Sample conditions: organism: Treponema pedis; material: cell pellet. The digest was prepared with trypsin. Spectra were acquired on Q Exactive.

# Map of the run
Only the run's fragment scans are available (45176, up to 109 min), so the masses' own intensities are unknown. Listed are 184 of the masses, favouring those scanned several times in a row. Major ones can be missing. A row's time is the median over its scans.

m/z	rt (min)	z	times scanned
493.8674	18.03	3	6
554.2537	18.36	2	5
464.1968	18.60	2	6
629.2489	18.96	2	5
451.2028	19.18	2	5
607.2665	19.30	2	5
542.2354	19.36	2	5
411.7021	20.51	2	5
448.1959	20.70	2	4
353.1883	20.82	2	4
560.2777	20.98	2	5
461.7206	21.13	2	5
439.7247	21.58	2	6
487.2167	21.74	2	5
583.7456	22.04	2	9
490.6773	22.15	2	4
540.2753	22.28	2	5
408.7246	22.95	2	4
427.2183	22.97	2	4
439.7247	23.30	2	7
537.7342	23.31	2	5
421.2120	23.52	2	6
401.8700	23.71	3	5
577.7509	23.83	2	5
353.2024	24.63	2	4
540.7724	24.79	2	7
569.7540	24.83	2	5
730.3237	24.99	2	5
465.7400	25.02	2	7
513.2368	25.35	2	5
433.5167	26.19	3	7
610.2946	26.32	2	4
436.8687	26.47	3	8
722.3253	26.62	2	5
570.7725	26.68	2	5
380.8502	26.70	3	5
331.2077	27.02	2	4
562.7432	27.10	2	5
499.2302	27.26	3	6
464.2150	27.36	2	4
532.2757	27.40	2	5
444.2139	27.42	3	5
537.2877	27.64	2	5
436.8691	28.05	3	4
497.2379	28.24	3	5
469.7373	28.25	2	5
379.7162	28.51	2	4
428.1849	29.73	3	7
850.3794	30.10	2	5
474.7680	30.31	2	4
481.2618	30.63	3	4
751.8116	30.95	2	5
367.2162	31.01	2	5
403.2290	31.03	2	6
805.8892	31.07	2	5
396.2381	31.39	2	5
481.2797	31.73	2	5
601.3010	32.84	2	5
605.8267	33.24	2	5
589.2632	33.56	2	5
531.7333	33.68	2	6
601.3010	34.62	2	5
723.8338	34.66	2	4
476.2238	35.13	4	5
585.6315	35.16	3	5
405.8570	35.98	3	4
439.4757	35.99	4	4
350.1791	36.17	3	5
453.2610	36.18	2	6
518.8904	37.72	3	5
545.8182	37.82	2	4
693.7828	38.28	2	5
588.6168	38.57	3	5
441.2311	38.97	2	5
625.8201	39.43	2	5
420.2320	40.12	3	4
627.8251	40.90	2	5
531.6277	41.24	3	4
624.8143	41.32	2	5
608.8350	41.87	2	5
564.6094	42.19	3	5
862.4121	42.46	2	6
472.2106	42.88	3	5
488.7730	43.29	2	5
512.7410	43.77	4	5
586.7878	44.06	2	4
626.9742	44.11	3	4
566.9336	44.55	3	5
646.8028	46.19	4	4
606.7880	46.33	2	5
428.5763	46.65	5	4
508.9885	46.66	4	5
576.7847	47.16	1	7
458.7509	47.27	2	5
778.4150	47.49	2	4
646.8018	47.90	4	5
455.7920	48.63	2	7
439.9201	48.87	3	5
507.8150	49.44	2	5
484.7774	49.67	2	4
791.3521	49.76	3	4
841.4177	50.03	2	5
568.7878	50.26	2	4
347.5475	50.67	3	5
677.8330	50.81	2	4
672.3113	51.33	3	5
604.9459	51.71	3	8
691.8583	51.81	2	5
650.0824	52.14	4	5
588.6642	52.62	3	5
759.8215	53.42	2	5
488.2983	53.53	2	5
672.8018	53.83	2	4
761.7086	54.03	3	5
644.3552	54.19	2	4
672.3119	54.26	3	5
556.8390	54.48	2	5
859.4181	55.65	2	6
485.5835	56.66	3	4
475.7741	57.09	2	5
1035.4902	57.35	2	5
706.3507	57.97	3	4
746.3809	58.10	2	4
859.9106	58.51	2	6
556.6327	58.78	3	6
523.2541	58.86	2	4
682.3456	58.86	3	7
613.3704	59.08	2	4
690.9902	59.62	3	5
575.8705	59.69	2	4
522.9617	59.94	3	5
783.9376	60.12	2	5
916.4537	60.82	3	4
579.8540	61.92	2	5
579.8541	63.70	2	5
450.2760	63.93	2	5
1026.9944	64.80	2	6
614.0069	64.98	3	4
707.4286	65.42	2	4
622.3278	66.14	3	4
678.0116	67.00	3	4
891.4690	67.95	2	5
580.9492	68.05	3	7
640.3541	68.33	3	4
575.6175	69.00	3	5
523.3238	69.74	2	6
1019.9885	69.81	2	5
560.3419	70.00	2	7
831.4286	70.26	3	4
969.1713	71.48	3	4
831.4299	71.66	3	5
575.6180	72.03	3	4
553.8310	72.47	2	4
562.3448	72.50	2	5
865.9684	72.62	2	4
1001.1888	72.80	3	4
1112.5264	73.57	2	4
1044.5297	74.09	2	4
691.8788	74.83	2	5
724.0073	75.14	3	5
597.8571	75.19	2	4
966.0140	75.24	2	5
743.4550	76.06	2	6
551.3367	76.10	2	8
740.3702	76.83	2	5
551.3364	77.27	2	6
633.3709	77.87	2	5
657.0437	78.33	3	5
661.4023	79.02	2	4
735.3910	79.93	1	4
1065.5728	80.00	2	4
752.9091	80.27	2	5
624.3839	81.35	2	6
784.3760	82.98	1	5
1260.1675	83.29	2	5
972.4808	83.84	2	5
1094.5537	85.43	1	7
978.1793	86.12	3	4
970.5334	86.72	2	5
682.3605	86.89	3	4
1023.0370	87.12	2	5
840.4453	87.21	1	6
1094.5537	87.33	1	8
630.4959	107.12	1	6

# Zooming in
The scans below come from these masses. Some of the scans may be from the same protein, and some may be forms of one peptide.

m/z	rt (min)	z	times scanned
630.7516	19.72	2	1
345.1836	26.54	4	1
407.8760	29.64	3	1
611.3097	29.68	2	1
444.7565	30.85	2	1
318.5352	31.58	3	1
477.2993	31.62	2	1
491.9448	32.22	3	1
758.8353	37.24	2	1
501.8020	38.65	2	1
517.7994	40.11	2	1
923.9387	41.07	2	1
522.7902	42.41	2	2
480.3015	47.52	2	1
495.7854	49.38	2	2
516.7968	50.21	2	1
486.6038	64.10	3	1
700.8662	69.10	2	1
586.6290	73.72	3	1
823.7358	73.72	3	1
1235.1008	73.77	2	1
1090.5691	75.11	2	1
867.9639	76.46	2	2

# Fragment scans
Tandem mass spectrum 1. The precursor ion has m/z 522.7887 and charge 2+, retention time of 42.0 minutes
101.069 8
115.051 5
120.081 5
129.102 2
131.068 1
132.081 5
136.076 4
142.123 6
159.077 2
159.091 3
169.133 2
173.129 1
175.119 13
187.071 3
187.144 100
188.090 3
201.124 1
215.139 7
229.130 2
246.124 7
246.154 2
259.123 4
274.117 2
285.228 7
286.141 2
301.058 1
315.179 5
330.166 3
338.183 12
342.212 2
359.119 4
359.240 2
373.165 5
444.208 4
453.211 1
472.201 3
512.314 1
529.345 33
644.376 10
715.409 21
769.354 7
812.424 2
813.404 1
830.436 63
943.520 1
Suggested sequence: TIDADGLLAR [very likely, 95%]
From: Peptide deformylase (def, S5ZXH2, Treponema pedis)
Fragment annotation:
internal-DA-CO: 159.08
y1: 175.12
internal-DA: 187.07
a2: 187.14
b2: 215.14
y2-NH3: 229.13
y2: 246.15
internal-DGL: 286.14
b3: 330.17
y3-NH3: 342.21
internal-DADG: 359.12
y3: 359.24
y5-NH3: 512.31
y5: 529.35
y6: 644.38
y7: 715.41
y8-H2O: 812.42
y8-NH3: 813.40
y8: 830.44
y9: 943.52

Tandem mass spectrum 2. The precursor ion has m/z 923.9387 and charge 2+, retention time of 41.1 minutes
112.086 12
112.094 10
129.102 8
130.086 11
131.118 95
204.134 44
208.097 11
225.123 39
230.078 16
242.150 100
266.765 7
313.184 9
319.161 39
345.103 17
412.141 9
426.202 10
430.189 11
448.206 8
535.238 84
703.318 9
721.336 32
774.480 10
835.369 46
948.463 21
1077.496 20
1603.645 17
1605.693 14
Suggested sequence: LQADGGDIELNSVSEDGK [near certain, 99%]
From: NifU family protein (TPE_1102, S5ZZD1, Treponema pedis)
Fragment annotation:
y1-H2O: 129.10
y1-NH3: 130.09
y2: 204.13
b2-NH3: 225.12
internal-DGG: 230.08
b2: 242.15
b3: 313.18
y3: 319.16
internal-DGGD: 345.10
y4-H2O: 430.19
y4: 448.21
y5: 535.24
y7-H2O: 703.32
y7: 721.34
y8: 835.37
y9: 948.46
y10: 1077.50
y16: 1605.69

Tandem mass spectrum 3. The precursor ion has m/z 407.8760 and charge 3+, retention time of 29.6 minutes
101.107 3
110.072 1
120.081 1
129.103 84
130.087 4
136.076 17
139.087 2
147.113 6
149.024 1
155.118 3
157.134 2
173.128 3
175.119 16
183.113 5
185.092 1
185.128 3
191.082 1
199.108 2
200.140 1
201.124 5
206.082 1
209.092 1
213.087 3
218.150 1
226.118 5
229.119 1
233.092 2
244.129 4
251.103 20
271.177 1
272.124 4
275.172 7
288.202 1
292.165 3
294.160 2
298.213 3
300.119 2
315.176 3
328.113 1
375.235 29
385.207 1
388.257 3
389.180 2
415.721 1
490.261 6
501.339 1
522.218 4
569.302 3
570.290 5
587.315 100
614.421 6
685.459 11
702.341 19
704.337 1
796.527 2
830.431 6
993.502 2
Suggested sequence: IDYKDPDSLR [near certain, 99%]
From: Small ribosomal subunit protein bS18 (rpsR, A0AA87NP69, Treponema medium)
Fragment annotation:
Imm-K: 101.11
Imm-Y: 136.08
y1: 175.12
internal-DP-CO: 185.09
a2: 201.12
internal-DP: 213.09
b2: 229.12
internal-KD: 244.13
y2-NH3: 271.18
y2: 288.20
internal-YK: 292.17
y5^2+: 294.16
internal-PDS: 300.12
internal-DPD: 328.11
y3: 375.24
y7^2+: 415.72
y4: 490.26
internal-DYKD: 522.22
y5-H2O: 569.30
y5-NH3: 570.29
y5: 587.32
y6: 702.34
y7: 830.43
y8: 993.50
Likely interfering peptide: KALLLGAK (2+), giving y1 147.11, b2 200.14, y2 218.15, y3 275.17, y4 388.26, y5 501.34, y6 614.42, y7 685.46

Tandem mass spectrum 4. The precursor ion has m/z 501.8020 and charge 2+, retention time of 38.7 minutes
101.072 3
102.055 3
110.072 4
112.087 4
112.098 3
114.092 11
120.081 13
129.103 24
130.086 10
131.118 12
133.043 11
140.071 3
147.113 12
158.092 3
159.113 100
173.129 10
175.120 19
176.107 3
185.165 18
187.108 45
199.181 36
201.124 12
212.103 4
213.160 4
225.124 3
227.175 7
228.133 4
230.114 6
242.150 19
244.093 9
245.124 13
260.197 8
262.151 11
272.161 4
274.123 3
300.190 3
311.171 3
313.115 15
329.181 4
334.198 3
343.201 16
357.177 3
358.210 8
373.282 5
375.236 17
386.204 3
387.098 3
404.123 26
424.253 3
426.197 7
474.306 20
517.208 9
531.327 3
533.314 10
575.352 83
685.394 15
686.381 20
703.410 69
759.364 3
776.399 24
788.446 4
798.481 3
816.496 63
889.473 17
Suggested sequence: SVIQTVISR [near certain, 99%]
From: DUF2179 domain-containing protein (TPE_0239, S5ZRR8, Treponema pedis)
Fragment annotation:
Imm-Q: 101.07
Imm-R-NH3: 112.09
y1-NH3: 158.09
a2: 159.11
internal-TV-CO: 173.13
y1: 175.12
internal-VI-CO: 185.17
b2: 187.11
internal-TV: 201.12
internal-QT-H2O: 212.10
internal-VI: 213.16
internal-QT: 230.11
internal-IQ: 242.15
y2-NH3: 245.12
y2: 262.15
b3: 300.19
internal-QTV-H2O: 311.17
internal-QTV: 329.18
y6-H2O^2+: 343.20
y3-NH3: 358.21
y3: 375.24
y4: 474.31
y5: 575.35
y6-H2O: 685.39
y6-NH3: 686.38
y6: 703.41
y7-H2O: 798.48
y7: 816.50

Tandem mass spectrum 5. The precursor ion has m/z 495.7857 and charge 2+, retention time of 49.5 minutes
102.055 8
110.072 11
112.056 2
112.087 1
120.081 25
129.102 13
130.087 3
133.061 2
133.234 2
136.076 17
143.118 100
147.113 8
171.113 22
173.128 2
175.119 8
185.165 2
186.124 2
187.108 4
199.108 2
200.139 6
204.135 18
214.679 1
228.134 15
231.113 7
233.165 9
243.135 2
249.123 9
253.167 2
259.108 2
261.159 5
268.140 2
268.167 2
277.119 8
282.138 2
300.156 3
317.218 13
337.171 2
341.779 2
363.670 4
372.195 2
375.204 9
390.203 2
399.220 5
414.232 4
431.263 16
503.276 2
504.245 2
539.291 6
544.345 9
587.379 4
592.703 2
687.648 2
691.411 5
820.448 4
Suggested sequence: GIEFINLGK [near certain, 99%]
From: 2-dehydropantoate 2-reductase (TPE_0341, S5ZJV2, Treponema pedis)
Fragment annotation:
Imm-E: 102.06
Imm-F: 120.08
y1-H2O: 129.10
y1-NH3: 130.09
a2: 143.12
y1: 147.11
b2: 171.11
y2-H2O: 186.12
y2-NH3: 187.11
internal-IN-CO: 200.14
y2: 204.14
internal-IN: 228.13
internal-FI-CO: 233.17
internal-IE: 243.14
internal-EF-CO: 249.12
internal-EF-H2O: 259.11
internal-FI: 261.16
internal-EF: 277.12
b3: 300.16
y3: 317.22
internal-IEF-H2O: 372.20
internal-FIN: 375.20
internal-IEF: 390.20
y4-NH3: 414.23
y4: 431.26
internal-EFIN: 504.25
y5: 544.35
y6: 691.41
y7: 820.45

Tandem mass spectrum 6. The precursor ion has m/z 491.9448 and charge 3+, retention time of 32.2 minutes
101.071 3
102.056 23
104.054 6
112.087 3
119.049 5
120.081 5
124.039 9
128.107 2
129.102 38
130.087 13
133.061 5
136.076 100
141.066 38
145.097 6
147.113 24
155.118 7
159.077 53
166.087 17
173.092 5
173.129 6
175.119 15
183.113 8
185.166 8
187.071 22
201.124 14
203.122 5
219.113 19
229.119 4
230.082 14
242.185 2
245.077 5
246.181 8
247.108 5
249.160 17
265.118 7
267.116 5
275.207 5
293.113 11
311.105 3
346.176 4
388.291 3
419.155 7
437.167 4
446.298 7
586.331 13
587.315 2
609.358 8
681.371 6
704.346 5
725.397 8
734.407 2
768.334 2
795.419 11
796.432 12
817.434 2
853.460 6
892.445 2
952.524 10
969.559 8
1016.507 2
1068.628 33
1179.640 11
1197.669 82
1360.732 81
Suggested sequence: IYEVVQRPSNIR [near certain, 99%]
From: Peptide deformylase (def, S5ZXH2, Treponema pedis)
Fragment annotation:
Imm-Q: 101.07
Imm-E: 102.06
Imm-R-NH3: 112.09
Imm-Y: 136.08
y1: 175.12
internal-EV-CO: 201.12
internal-EV: 229.12
a2: 249.16
internal-YE-CO: 265.12
internal-YE: 293.11
y5: 586.33
y7-NH3: 853.46
y8-NH3: 952.52
y8: 969.56
y9: 1068.63
y10: 1197.67
y11: 1360.73

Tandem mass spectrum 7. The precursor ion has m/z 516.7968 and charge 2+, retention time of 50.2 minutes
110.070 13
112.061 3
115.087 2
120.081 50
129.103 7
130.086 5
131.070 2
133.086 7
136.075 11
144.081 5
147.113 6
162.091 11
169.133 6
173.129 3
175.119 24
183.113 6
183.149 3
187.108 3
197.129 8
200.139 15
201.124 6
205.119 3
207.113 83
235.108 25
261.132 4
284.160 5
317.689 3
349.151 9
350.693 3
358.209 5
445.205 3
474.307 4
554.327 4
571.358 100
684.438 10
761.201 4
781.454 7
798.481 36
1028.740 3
Suggested sequence: SFNLPVSLR [near certain, 99%]
From: Glycosyl hydrolase (TPE_2449, S6A1V1, Treponema pedis)
Fragment annotation:
Imm-F: 120.08
internal-PV-CO: 169.13
internal-SL-CO: 173.13
y1: 175.12
internal-SL-H2O: 183.11
internal-VS: 187.11
internal-PV: 197.13
internal-SL: 201.12
a2: 207.11
b2: 235.11
internal-PVS: 284.16
b3: 349.15
y3-NH3: 358.21
b4-NH3: 445.21
y4: 474.31
y5-NH3: 554.33
y5: 571.36
y6: 684.44
y7-NH3: 781.45
y7: 798.48

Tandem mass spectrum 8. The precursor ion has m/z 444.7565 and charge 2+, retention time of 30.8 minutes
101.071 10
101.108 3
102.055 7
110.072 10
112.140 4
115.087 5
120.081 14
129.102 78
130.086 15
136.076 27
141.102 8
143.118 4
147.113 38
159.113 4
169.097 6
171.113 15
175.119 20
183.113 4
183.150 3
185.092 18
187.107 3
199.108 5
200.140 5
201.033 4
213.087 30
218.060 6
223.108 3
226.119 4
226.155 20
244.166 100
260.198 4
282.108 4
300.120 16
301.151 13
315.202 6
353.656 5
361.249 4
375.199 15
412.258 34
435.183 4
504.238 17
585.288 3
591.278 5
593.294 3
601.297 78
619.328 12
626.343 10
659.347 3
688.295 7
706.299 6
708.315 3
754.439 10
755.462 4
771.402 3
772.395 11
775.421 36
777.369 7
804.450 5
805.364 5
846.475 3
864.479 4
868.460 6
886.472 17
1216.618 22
Suggested sequence: LGVEETLK [very likely, 90%]
From: NifU family protein (TPE_1102, S5ZZD1, Treponema pedis)
Fragment annotation:
Imm-K: 101.11
Imm-E: 102.06
y1-H2O: 129.10
y1-NH3: 130.09
a2: 143.12
y1: 147.11
b2: 171.11
y2: 260.20
y3: 361.25
y5: 619.33
y7: 775.42

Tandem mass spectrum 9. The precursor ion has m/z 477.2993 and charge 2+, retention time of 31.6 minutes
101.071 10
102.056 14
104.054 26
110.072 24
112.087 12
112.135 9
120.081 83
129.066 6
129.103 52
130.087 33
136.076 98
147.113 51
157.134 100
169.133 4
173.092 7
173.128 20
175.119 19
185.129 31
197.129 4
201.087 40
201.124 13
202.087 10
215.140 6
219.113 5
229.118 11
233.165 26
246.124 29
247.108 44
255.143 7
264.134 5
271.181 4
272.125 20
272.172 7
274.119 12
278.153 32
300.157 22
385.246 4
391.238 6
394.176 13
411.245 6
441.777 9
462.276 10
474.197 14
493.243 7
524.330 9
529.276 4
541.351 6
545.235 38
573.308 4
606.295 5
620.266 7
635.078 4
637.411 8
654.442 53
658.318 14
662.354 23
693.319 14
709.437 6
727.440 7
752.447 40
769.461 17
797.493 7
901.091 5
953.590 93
Suggested sequence: AIDIIRPR [near certain, 99%]
From: NifU family protein (TPE_1102, S5ZZD1, Treponema pedis)
Fragment annotation:
Imm-R-NH3: 112.09
a2: 157.13
y1: 175.12
b2: 185.13
y2-NH3: 255.14
y4^2+: 271.18
y2: 272.17
b3: 300.16
y3-NH3: 411.25
y7^2+: 441.78
y4-NH3: 524.33
y4: 541.35
y5-NH3: 637.41
y5: 654.44
y6-NH3: 752.45
y6: 769.46
p: 953.59

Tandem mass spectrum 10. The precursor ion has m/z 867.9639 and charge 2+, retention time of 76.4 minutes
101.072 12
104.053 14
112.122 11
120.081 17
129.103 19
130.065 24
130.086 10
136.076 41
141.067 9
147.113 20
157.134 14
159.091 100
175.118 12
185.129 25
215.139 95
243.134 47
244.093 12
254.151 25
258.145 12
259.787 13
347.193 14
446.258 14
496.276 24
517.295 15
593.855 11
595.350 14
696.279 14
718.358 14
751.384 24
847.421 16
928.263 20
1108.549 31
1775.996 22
Suggested sequence: ELLGTIVEEFSAVAEK [very likely, 90%]
From: 2-dehydropantoate 2-reductase (TPE_0341, S5ZJV2, Treponema pedis)
Fragment annotation:
Imm-F: 120.08
y1-H2O: 129.10
y1-NH3: 130.09
y1: 147.11
a2: 215.14
b2: 243.13
y2-H2O: 258.15
y3: 347.19
y4: 446.26
b5-H2O: 496.28
y5: 517.30
y7: 751.38
y10: 1108.55

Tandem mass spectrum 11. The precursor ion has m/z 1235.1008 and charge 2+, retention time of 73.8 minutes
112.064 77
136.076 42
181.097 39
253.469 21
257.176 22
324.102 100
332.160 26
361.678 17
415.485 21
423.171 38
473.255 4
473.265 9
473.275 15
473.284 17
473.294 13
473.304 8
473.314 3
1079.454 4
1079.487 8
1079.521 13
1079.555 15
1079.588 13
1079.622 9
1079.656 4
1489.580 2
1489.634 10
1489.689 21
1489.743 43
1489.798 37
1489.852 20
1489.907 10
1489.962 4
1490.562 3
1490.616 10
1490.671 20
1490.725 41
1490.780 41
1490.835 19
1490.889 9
Suggested sequence: YC(+57.02)VINTDNPEALC(+57.02)SFLVQLGR [very likely, 90%]
From: DUF2179 domain-containing protein (TPE_0239, S5ZRR8, Treponema pedis)
Fragment annotation:
Imm-Y: 136.08
b2: 324.10
b3: 423.17
y4: 473.28
y13: 1489.80

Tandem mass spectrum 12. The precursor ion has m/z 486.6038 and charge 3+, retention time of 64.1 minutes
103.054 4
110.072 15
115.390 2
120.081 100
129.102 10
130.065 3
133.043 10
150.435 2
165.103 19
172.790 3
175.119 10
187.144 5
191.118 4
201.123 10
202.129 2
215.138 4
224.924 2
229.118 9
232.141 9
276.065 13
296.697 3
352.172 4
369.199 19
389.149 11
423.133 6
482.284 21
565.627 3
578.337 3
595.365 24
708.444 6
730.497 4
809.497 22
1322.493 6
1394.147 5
Suggested sequence: FC(+57.02)DLITILIHGR [near certain, 99%]
From: 2-dehydropantoate 2-reductase (TPE_0341, S5ZJV2, Treponema pedis)
Fragment annotation:
Imm-H: 110.07
Imm-F: 120.08
Imm-C(cam): 133.04
y1: 175.12
internal-IT-CO: 187.14
internal-DL-CO: 201.12
internal-IT: 215.14
internal-DL: 229.12
y2: 232.14
internal-C(+57.02)D: 276.07
y3-NH3: 352.17
y3: 369.20
internal-C(+57.02)DL: 389.15
b3: 423.13
y4: 482.28
y5-NH3: 578.34
y5: 595.37
y6: 708.44
y7: 809.50

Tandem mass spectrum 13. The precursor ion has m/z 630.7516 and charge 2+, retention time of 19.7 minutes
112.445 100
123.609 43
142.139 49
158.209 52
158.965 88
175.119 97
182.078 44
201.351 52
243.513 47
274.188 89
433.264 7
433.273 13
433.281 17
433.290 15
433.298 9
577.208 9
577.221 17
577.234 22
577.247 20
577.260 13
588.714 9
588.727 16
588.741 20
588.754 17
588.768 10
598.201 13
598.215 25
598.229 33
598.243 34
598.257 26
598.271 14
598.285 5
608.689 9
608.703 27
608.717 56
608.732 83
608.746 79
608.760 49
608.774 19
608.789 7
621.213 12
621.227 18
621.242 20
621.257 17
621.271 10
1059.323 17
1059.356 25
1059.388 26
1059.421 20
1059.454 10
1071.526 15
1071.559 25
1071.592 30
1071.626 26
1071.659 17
Suggested sequence: unknown

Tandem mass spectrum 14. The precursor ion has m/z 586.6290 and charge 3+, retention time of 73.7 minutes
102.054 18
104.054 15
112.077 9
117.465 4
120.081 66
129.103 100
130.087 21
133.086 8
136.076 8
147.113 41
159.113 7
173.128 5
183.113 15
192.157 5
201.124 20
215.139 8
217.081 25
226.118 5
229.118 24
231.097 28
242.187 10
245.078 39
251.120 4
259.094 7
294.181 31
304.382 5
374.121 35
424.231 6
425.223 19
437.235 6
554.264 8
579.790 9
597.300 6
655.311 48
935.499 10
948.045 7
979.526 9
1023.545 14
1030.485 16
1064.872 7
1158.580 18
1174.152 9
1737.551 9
Suggested sequence: IDEELKDFITEMFK [near certain, 99%]
From: Peptide deformylase (def, S5ZXH2, Treponema pedis)
Fragment annotation:
Imm-E: 102.05
Imm-M: 104.05
Imm-F: 120.08
y1-H2O: 129.10
y1-NH3: 130.09
y1: 147.11
a2: 201.12
internal-IT: 215.14
internal-DE-CO: 217.08
b2: 229.12
internal-TE: 231.10
internal-LK: 242.19
internal-DE: 245.08
internal-EE: 259.09
y2: 294.18
internal-DEE: 374.12
y3: 425.22
y4: 554.26
y5: 655.31
y8: 1030.49
y9: 1158.58

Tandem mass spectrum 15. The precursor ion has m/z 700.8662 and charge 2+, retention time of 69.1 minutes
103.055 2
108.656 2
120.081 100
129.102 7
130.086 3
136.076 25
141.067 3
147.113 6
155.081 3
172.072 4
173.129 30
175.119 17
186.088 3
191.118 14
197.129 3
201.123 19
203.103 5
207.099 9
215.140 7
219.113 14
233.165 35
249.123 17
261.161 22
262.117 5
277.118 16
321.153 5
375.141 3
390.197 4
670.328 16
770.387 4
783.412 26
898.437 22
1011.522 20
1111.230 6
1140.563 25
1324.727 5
Suggested sequence: IFELDIFNAYR [near certain, 99%]
From: Glycosyl hydrolase (TPE_2449, S6A1V1, Treponema pedis)
Fragment annotation:
Imm-F: 120.08
Imm-Y: 136.08
y1: 175.12
internal-NA: 186.09
a2: 233.17
internal-FE-CO: 249.12
b2: 261.16
internal-FN: 262.12
internal-FE: 277.12
y2-NH3: 321.15
b3: 390.20
y5: 670.33
y6: 783.41
y7: 898.44
y8: 1011.52
y9: 1140.56

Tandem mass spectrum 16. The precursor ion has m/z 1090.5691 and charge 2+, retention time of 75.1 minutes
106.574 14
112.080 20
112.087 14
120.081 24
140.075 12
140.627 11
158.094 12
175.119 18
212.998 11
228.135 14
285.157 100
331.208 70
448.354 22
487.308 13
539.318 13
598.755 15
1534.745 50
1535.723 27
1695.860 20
Suggested sequence: INGIFTPSLTSLDFDLDGVR [toss-up, 60%]
From: Glycosyl hydrolase (TPE_2449, S6A1V1, Treponema pedis), if the peptide is right
Fragment annotation:
Imm-R-NH3: 112.09
Imm-F: 120.08
y1-NH3: 158.09
y1: 175.12
b2: 228.14
b3: 285.16
y3: 331.21
y14: 1534.75

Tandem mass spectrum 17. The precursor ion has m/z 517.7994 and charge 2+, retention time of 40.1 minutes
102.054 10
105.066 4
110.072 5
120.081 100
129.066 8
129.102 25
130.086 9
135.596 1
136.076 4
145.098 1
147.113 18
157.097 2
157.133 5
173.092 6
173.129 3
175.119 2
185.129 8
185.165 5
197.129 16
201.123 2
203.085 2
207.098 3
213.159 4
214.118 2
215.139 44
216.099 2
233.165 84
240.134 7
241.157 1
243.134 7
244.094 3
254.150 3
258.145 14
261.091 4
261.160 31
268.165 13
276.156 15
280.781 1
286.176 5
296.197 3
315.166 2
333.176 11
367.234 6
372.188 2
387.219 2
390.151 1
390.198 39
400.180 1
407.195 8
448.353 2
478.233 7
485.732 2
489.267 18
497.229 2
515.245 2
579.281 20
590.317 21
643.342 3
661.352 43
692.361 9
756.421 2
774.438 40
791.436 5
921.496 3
Suggested sequence: LFIATVGGEK [near certain, 99%]
From: Peptide deformylase (def, S5ZXH2, Treponema pedis)
Fragment annotation:
Imm-E: 102.05
Imm-F: 120.08
y1-H2O: 129.10
y1-NH3: 130.09
internal-AT-CO: 145.10
y1: 147.11
internal-VG: 157.10
internal-IA-CO: 157.13
internal-AT: 173.09
internal-TV-CO: 173.13
internal-IA: 185.13
internal-TV: 201.12
internal-VGG: 214.12
a2: 233.17
internal-GGE: 244.09
y2-H2O: 258.15
b2: 261.16
internal-IAT-H2O: 268.17
y2: 276.16
internal-IAT: 286.18
y3-H2O: 315.17
y3: 333.18
y4-H2O: 372.19
y4: 390.20
y5: 489.27
y6: 590.32
y7-H2O: 643.34
y7: 661.35
y8-H2O: 756.42
y8: 774.44

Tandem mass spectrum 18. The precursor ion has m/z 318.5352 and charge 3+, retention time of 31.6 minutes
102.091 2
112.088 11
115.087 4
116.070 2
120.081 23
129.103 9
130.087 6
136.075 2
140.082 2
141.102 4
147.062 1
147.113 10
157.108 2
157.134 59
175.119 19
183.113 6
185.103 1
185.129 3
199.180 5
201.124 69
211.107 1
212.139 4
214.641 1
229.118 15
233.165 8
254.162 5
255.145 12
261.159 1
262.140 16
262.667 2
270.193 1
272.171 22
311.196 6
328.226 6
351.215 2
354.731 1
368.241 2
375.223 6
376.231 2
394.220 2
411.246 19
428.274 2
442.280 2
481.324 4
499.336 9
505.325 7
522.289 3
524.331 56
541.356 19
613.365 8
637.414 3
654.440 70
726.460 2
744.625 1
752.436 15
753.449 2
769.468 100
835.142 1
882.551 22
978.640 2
Same neutral mass as scan 9, in a different charge state and at about the same time. Recurring here: that scan's b2, y1, y2, y4, y5 and y6.
Suggested sequence: AIDIIRPR [near certain, 99%]
From: NifU family protein (TPE_1102, S5ZZD1, Treponema pedis)
Fragment annotation:
Imm-R-NH3: 112.09
y1-H2O: 157.11
a2: 157.13
y1: 175.12
b2: 185.13
internal-ID-CO: 201.12
y3^2+: 214.64
internal-ID: 229.12
y2-H2O: 254.16
y2-NH3: 255.15
y4-NH3^2+: 262.67
internal-IR: 270.19
y2: 272.17
y6-H2O^2+: 376.23
y3-NH3: 411.25
y3: 428.27
y4-NH3: 524.33
y4: 541.36
y5-NH3: 637.41
y5: 654.44
y6-NH3: 752.44
y6: 769.47
y7: 882.55

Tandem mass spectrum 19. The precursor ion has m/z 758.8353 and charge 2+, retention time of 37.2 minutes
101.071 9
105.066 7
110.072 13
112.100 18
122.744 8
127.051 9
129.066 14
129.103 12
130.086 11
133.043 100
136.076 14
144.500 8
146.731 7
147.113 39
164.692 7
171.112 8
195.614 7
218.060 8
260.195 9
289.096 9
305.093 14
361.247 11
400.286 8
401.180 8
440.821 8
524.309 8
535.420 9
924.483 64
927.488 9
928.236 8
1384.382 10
Suggested sequence: GAC(+57.02)GSC(+57.02)PMATYTLK [near certain, 99%]
From: NifU family protein (TPE_1102, S5ZZD1, Treponema pedis)
Fragment annotation:
a2: 101.07
b2: 129.07
y1-H2O: 129.10
y1-NH3: 130.09
Imm-C(cam): 133.04
Imm-Y: 136.08
y1: 147.11
y2: 260.20
b3: 289.10
internal-C(+57.02)GS: 305.09
y3: 361.25
y4: 524.31
y8: 924.48

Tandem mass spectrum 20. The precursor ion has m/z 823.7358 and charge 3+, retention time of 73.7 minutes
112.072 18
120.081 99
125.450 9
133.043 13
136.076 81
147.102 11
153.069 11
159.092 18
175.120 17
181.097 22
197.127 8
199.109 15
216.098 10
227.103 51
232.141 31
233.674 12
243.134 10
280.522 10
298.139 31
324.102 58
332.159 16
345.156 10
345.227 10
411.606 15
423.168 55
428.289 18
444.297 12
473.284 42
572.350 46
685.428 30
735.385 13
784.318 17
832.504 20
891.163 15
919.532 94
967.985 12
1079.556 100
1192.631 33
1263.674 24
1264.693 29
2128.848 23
Same neutral mass as scan 11, at another charge and at about the same time. Recurring here: scan 11's b2, b3 and y4.
Suggested sequence: YC(+57.02)VINTDNPEALC(+57.02)SFLVQLGR [near certain, 99%]
From: DUF2179 domain-containing protein (TPE_0239, S5ZRR8, Treponema pedis)
Fragment annotation:
Imm-F: 120.08
Imm-C(cam): 133.04
Imm-Y: 136.08
y1: 175.12
internal-PE-CO: 199.11
internal-NT: 216.10
internal-PE: 227.10
y2: 232.14
internal-PEA: 298.14
b2: 324.10
internal-ALC(+57.02): 345.16
y3: 345.23
b3: 423.17
y4: 473.28
y5: 572.35
y6: 685.43
y7: 832.50
y8: 919.53
y9: 1079.56
y10: 1192.63
y11: 1263.67

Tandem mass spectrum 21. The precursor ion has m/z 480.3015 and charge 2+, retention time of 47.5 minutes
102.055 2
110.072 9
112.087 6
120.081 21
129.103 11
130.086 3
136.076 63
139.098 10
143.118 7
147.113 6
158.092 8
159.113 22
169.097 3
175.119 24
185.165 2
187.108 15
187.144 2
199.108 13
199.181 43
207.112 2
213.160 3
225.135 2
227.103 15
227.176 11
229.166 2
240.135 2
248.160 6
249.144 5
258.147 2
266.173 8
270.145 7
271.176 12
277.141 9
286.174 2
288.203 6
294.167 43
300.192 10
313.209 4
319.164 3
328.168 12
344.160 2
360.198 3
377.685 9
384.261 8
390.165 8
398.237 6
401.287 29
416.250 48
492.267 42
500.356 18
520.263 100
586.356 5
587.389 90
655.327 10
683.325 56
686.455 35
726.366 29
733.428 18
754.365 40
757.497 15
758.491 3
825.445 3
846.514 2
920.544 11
Suggested sequence: IIFGIPATK [near certain, 99%]
From: Glycosyl hydrolase (TPE_2449, S6A1V1, Treponema pedis)
Fragment annotation:
Imm-F: 120.08
y1-H2O: 129.10
y1-NH3: 130.09
y1: 147.11
a2: 199.18
b2: 227.18
y2: 248.16
y4-H2O: 398.24
y4: 416.25
y6: 586.36
y7: 733.43
y8: 846.51
Likely interfering peptide: RHPEYAVSVLLR (3+), giving y1 175.12, y2 288.20, b2 294.17, y3 401.29, y4 500.36, b4 520.26, y5 587.39, b5 683.33, y6 686.46, b6 754.37, y7 757.50

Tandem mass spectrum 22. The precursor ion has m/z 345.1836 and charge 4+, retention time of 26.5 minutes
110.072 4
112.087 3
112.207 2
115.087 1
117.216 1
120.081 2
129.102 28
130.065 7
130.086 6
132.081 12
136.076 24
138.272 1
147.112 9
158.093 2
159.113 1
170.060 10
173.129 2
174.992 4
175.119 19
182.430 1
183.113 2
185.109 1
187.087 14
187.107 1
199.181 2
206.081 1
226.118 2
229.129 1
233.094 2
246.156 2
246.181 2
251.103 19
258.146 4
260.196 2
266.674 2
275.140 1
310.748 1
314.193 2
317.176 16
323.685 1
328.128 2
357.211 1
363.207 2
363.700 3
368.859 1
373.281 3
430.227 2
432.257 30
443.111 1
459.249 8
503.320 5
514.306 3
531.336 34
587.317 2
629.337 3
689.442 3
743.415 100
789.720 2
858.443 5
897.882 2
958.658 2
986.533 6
Relative to scan 3, this peptide measures about 156.10 Da heavier. The peaks in common include scan 3's y1. Moved by the same mass: scan 3's y3 to 531.34 (y4 here), y5 to 743.42 (y6 here), y6 to 858.44 (y7 here), y7 to 986.53 (y8 here).
Suggested sequence: IDYKDPDSLRR [near certain, 99%]
From: Small ribosomal subunit protein bS18 (rpsR, A0AA87NP69, Treponema medium)
Fragment annotation:
Imm-R-NH3: 112.09
Imm-Y: 136.08
y1-NH3: 158.09
y1: 175.12
y2-NH3: 314.19
y5^2+: 323.69
y6-H2O^2+: 363.21
y6-NH3^2+: 363.70
y4-NH3: 514.31
y4: 531.34
y5-NH3: 629.34
y6: 743.42
y7: 858.44
y8: 986.53

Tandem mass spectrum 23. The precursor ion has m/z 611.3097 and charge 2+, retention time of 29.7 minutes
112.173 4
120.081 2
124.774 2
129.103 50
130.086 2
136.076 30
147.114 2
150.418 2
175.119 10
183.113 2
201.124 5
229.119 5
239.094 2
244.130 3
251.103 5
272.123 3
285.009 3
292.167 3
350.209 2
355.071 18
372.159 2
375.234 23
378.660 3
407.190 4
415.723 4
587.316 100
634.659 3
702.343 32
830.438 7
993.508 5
Same neutral mass as scan 3, at another charge and at about the same time. Shared peaks include that scan's b2, y1, y3, y5, y6, y7, y7^2+ and y8.
Suggested sequence: IDYKDPDSLR [near certain, 99%]
From: Small ribosomal subunit protein bS18 (rpsR, A0AA87NP69, Treponema medium)
Fragment annotation:
Imm-Y: 136.08
y1: 175.12
a2: 201.12
b2: 229.12
internal-KD: 244.13
internal-YK: 292.17
y3: 375.23
internal-DYK: 407.19
y7^2+: 415.72
y5: 587.32
y6: 702.34
y7: 830.44
y8: 993.51

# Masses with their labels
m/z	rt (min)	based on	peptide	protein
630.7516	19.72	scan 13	not assigned	-
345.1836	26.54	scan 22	IDYKDPDSLRR	rpsR
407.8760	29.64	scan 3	IDYKDPDSLR	rpsR
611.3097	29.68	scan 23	IDYKDPDSLR	rpsR
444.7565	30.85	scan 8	LGVEETLK	NifU family protein (S5ZZD1)
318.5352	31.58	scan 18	AIDIIRPR	NifU family protein (S5ZZD1)
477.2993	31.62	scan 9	AIDIIRPR	NifU family protein (S5ZZD1)
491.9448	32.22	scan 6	IYEVVQRPSNIR	def
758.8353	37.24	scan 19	GAC(+57.02)GSC(+57.02)PMATYTLK	NifU family protein (S5ZZD1)
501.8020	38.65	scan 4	SVIQTVISR	DUF2179 domain-containing protein (S5ZRR8)
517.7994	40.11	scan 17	LFIATVGGEK	def
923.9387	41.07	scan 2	LQADGGDIELNSVSEDGK	NifU family protein (S5ZZD1)
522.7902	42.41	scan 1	TIDADGLLAR	def
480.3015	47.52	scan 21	IIFGIPATK	Glycosyl hydrolase (S6A1V1)
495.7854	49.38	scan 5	GIEFINLGK	2-dehydropantoate 2-reductase (S5ZJV2)
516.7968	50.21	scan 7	SFNLPVSLR	Glycosyl hydrolase (S6A1V1)
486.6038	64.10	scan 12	FC(+57.02)DLITILIHGR	2-dehydropantoate 2-reductase (S5ZJV2)
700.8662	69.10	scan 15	IFELDIFNAYR	Glycosyl hydrolase (S6A1V1)
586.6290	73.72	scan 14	IDEELKDFITEMFK	def
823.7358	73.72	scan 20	YC(+57.02)VINTDNPEALC(+57.02)SFLVQLGR	DUF2179 domain-containing protein (S5ZRR8)
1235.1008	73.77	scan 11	YC(+57.02)VINTDNPEALC(+57.02)SFLVQLGR	DUF2179 domain-containing protein (S5ZRR8)
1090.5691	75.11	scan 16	INGIFTPSLTSLDFDLDGVR (uncertain)	Glycosyl hydrolase (S6A1V1), if the peptide is right
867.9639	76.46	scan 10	ELLGTIVEEFSAVAEK	2-dehydropantoate 2-reductase (S5ZJV2)

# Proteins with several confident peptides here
- Scans 1, 6, 14 and 17: 4 peptides of Peptide deformylase (def, S5ZXH2, Treponema pedis). These scans cover residues 16-29, 50-59, 87-98 and 110-119 of its 161 residues.
- Scans 2, 8, 9, 18 and 19: 4 peptides of NifU family protein (TPE_1102, S5ZZD1, Treponema pedis). These scans cover residues 10-35 and 42-63 of its 75 residues.
- Scans 3, 22 and 23: 2 peptides of Small ribosomal subunit protein bS18 (rpsR, A0AA87NP69, Treponema medium). These scans cover residues 50-60 of its 102 residues.
- Scans 4, 11 and 20: 2 peptides of DUF2179 domain-containing protein (TPE_0239, S5ZRR8, Treponema pedis). These scans cover residues 199-219 and 236-244 of its 281 residues.
- Scans 5, 10 and 12: 3 peptides of 2-dehydropantoate 2-reductase (TPE_0341, S5ZJV2, Treponema pedis). These scans cover residues 43-51, 214-229 and 293-304 of its 313 residues.
- Scans 7, 15 and 21: 3 peptides of Glycosyl hydrolase (TPE_2449, S6A1V1, Treponema pedis). These scans cover residues 172-180, 399-409 and 476-484 of its 627 residues. Scan 16 may belong here too.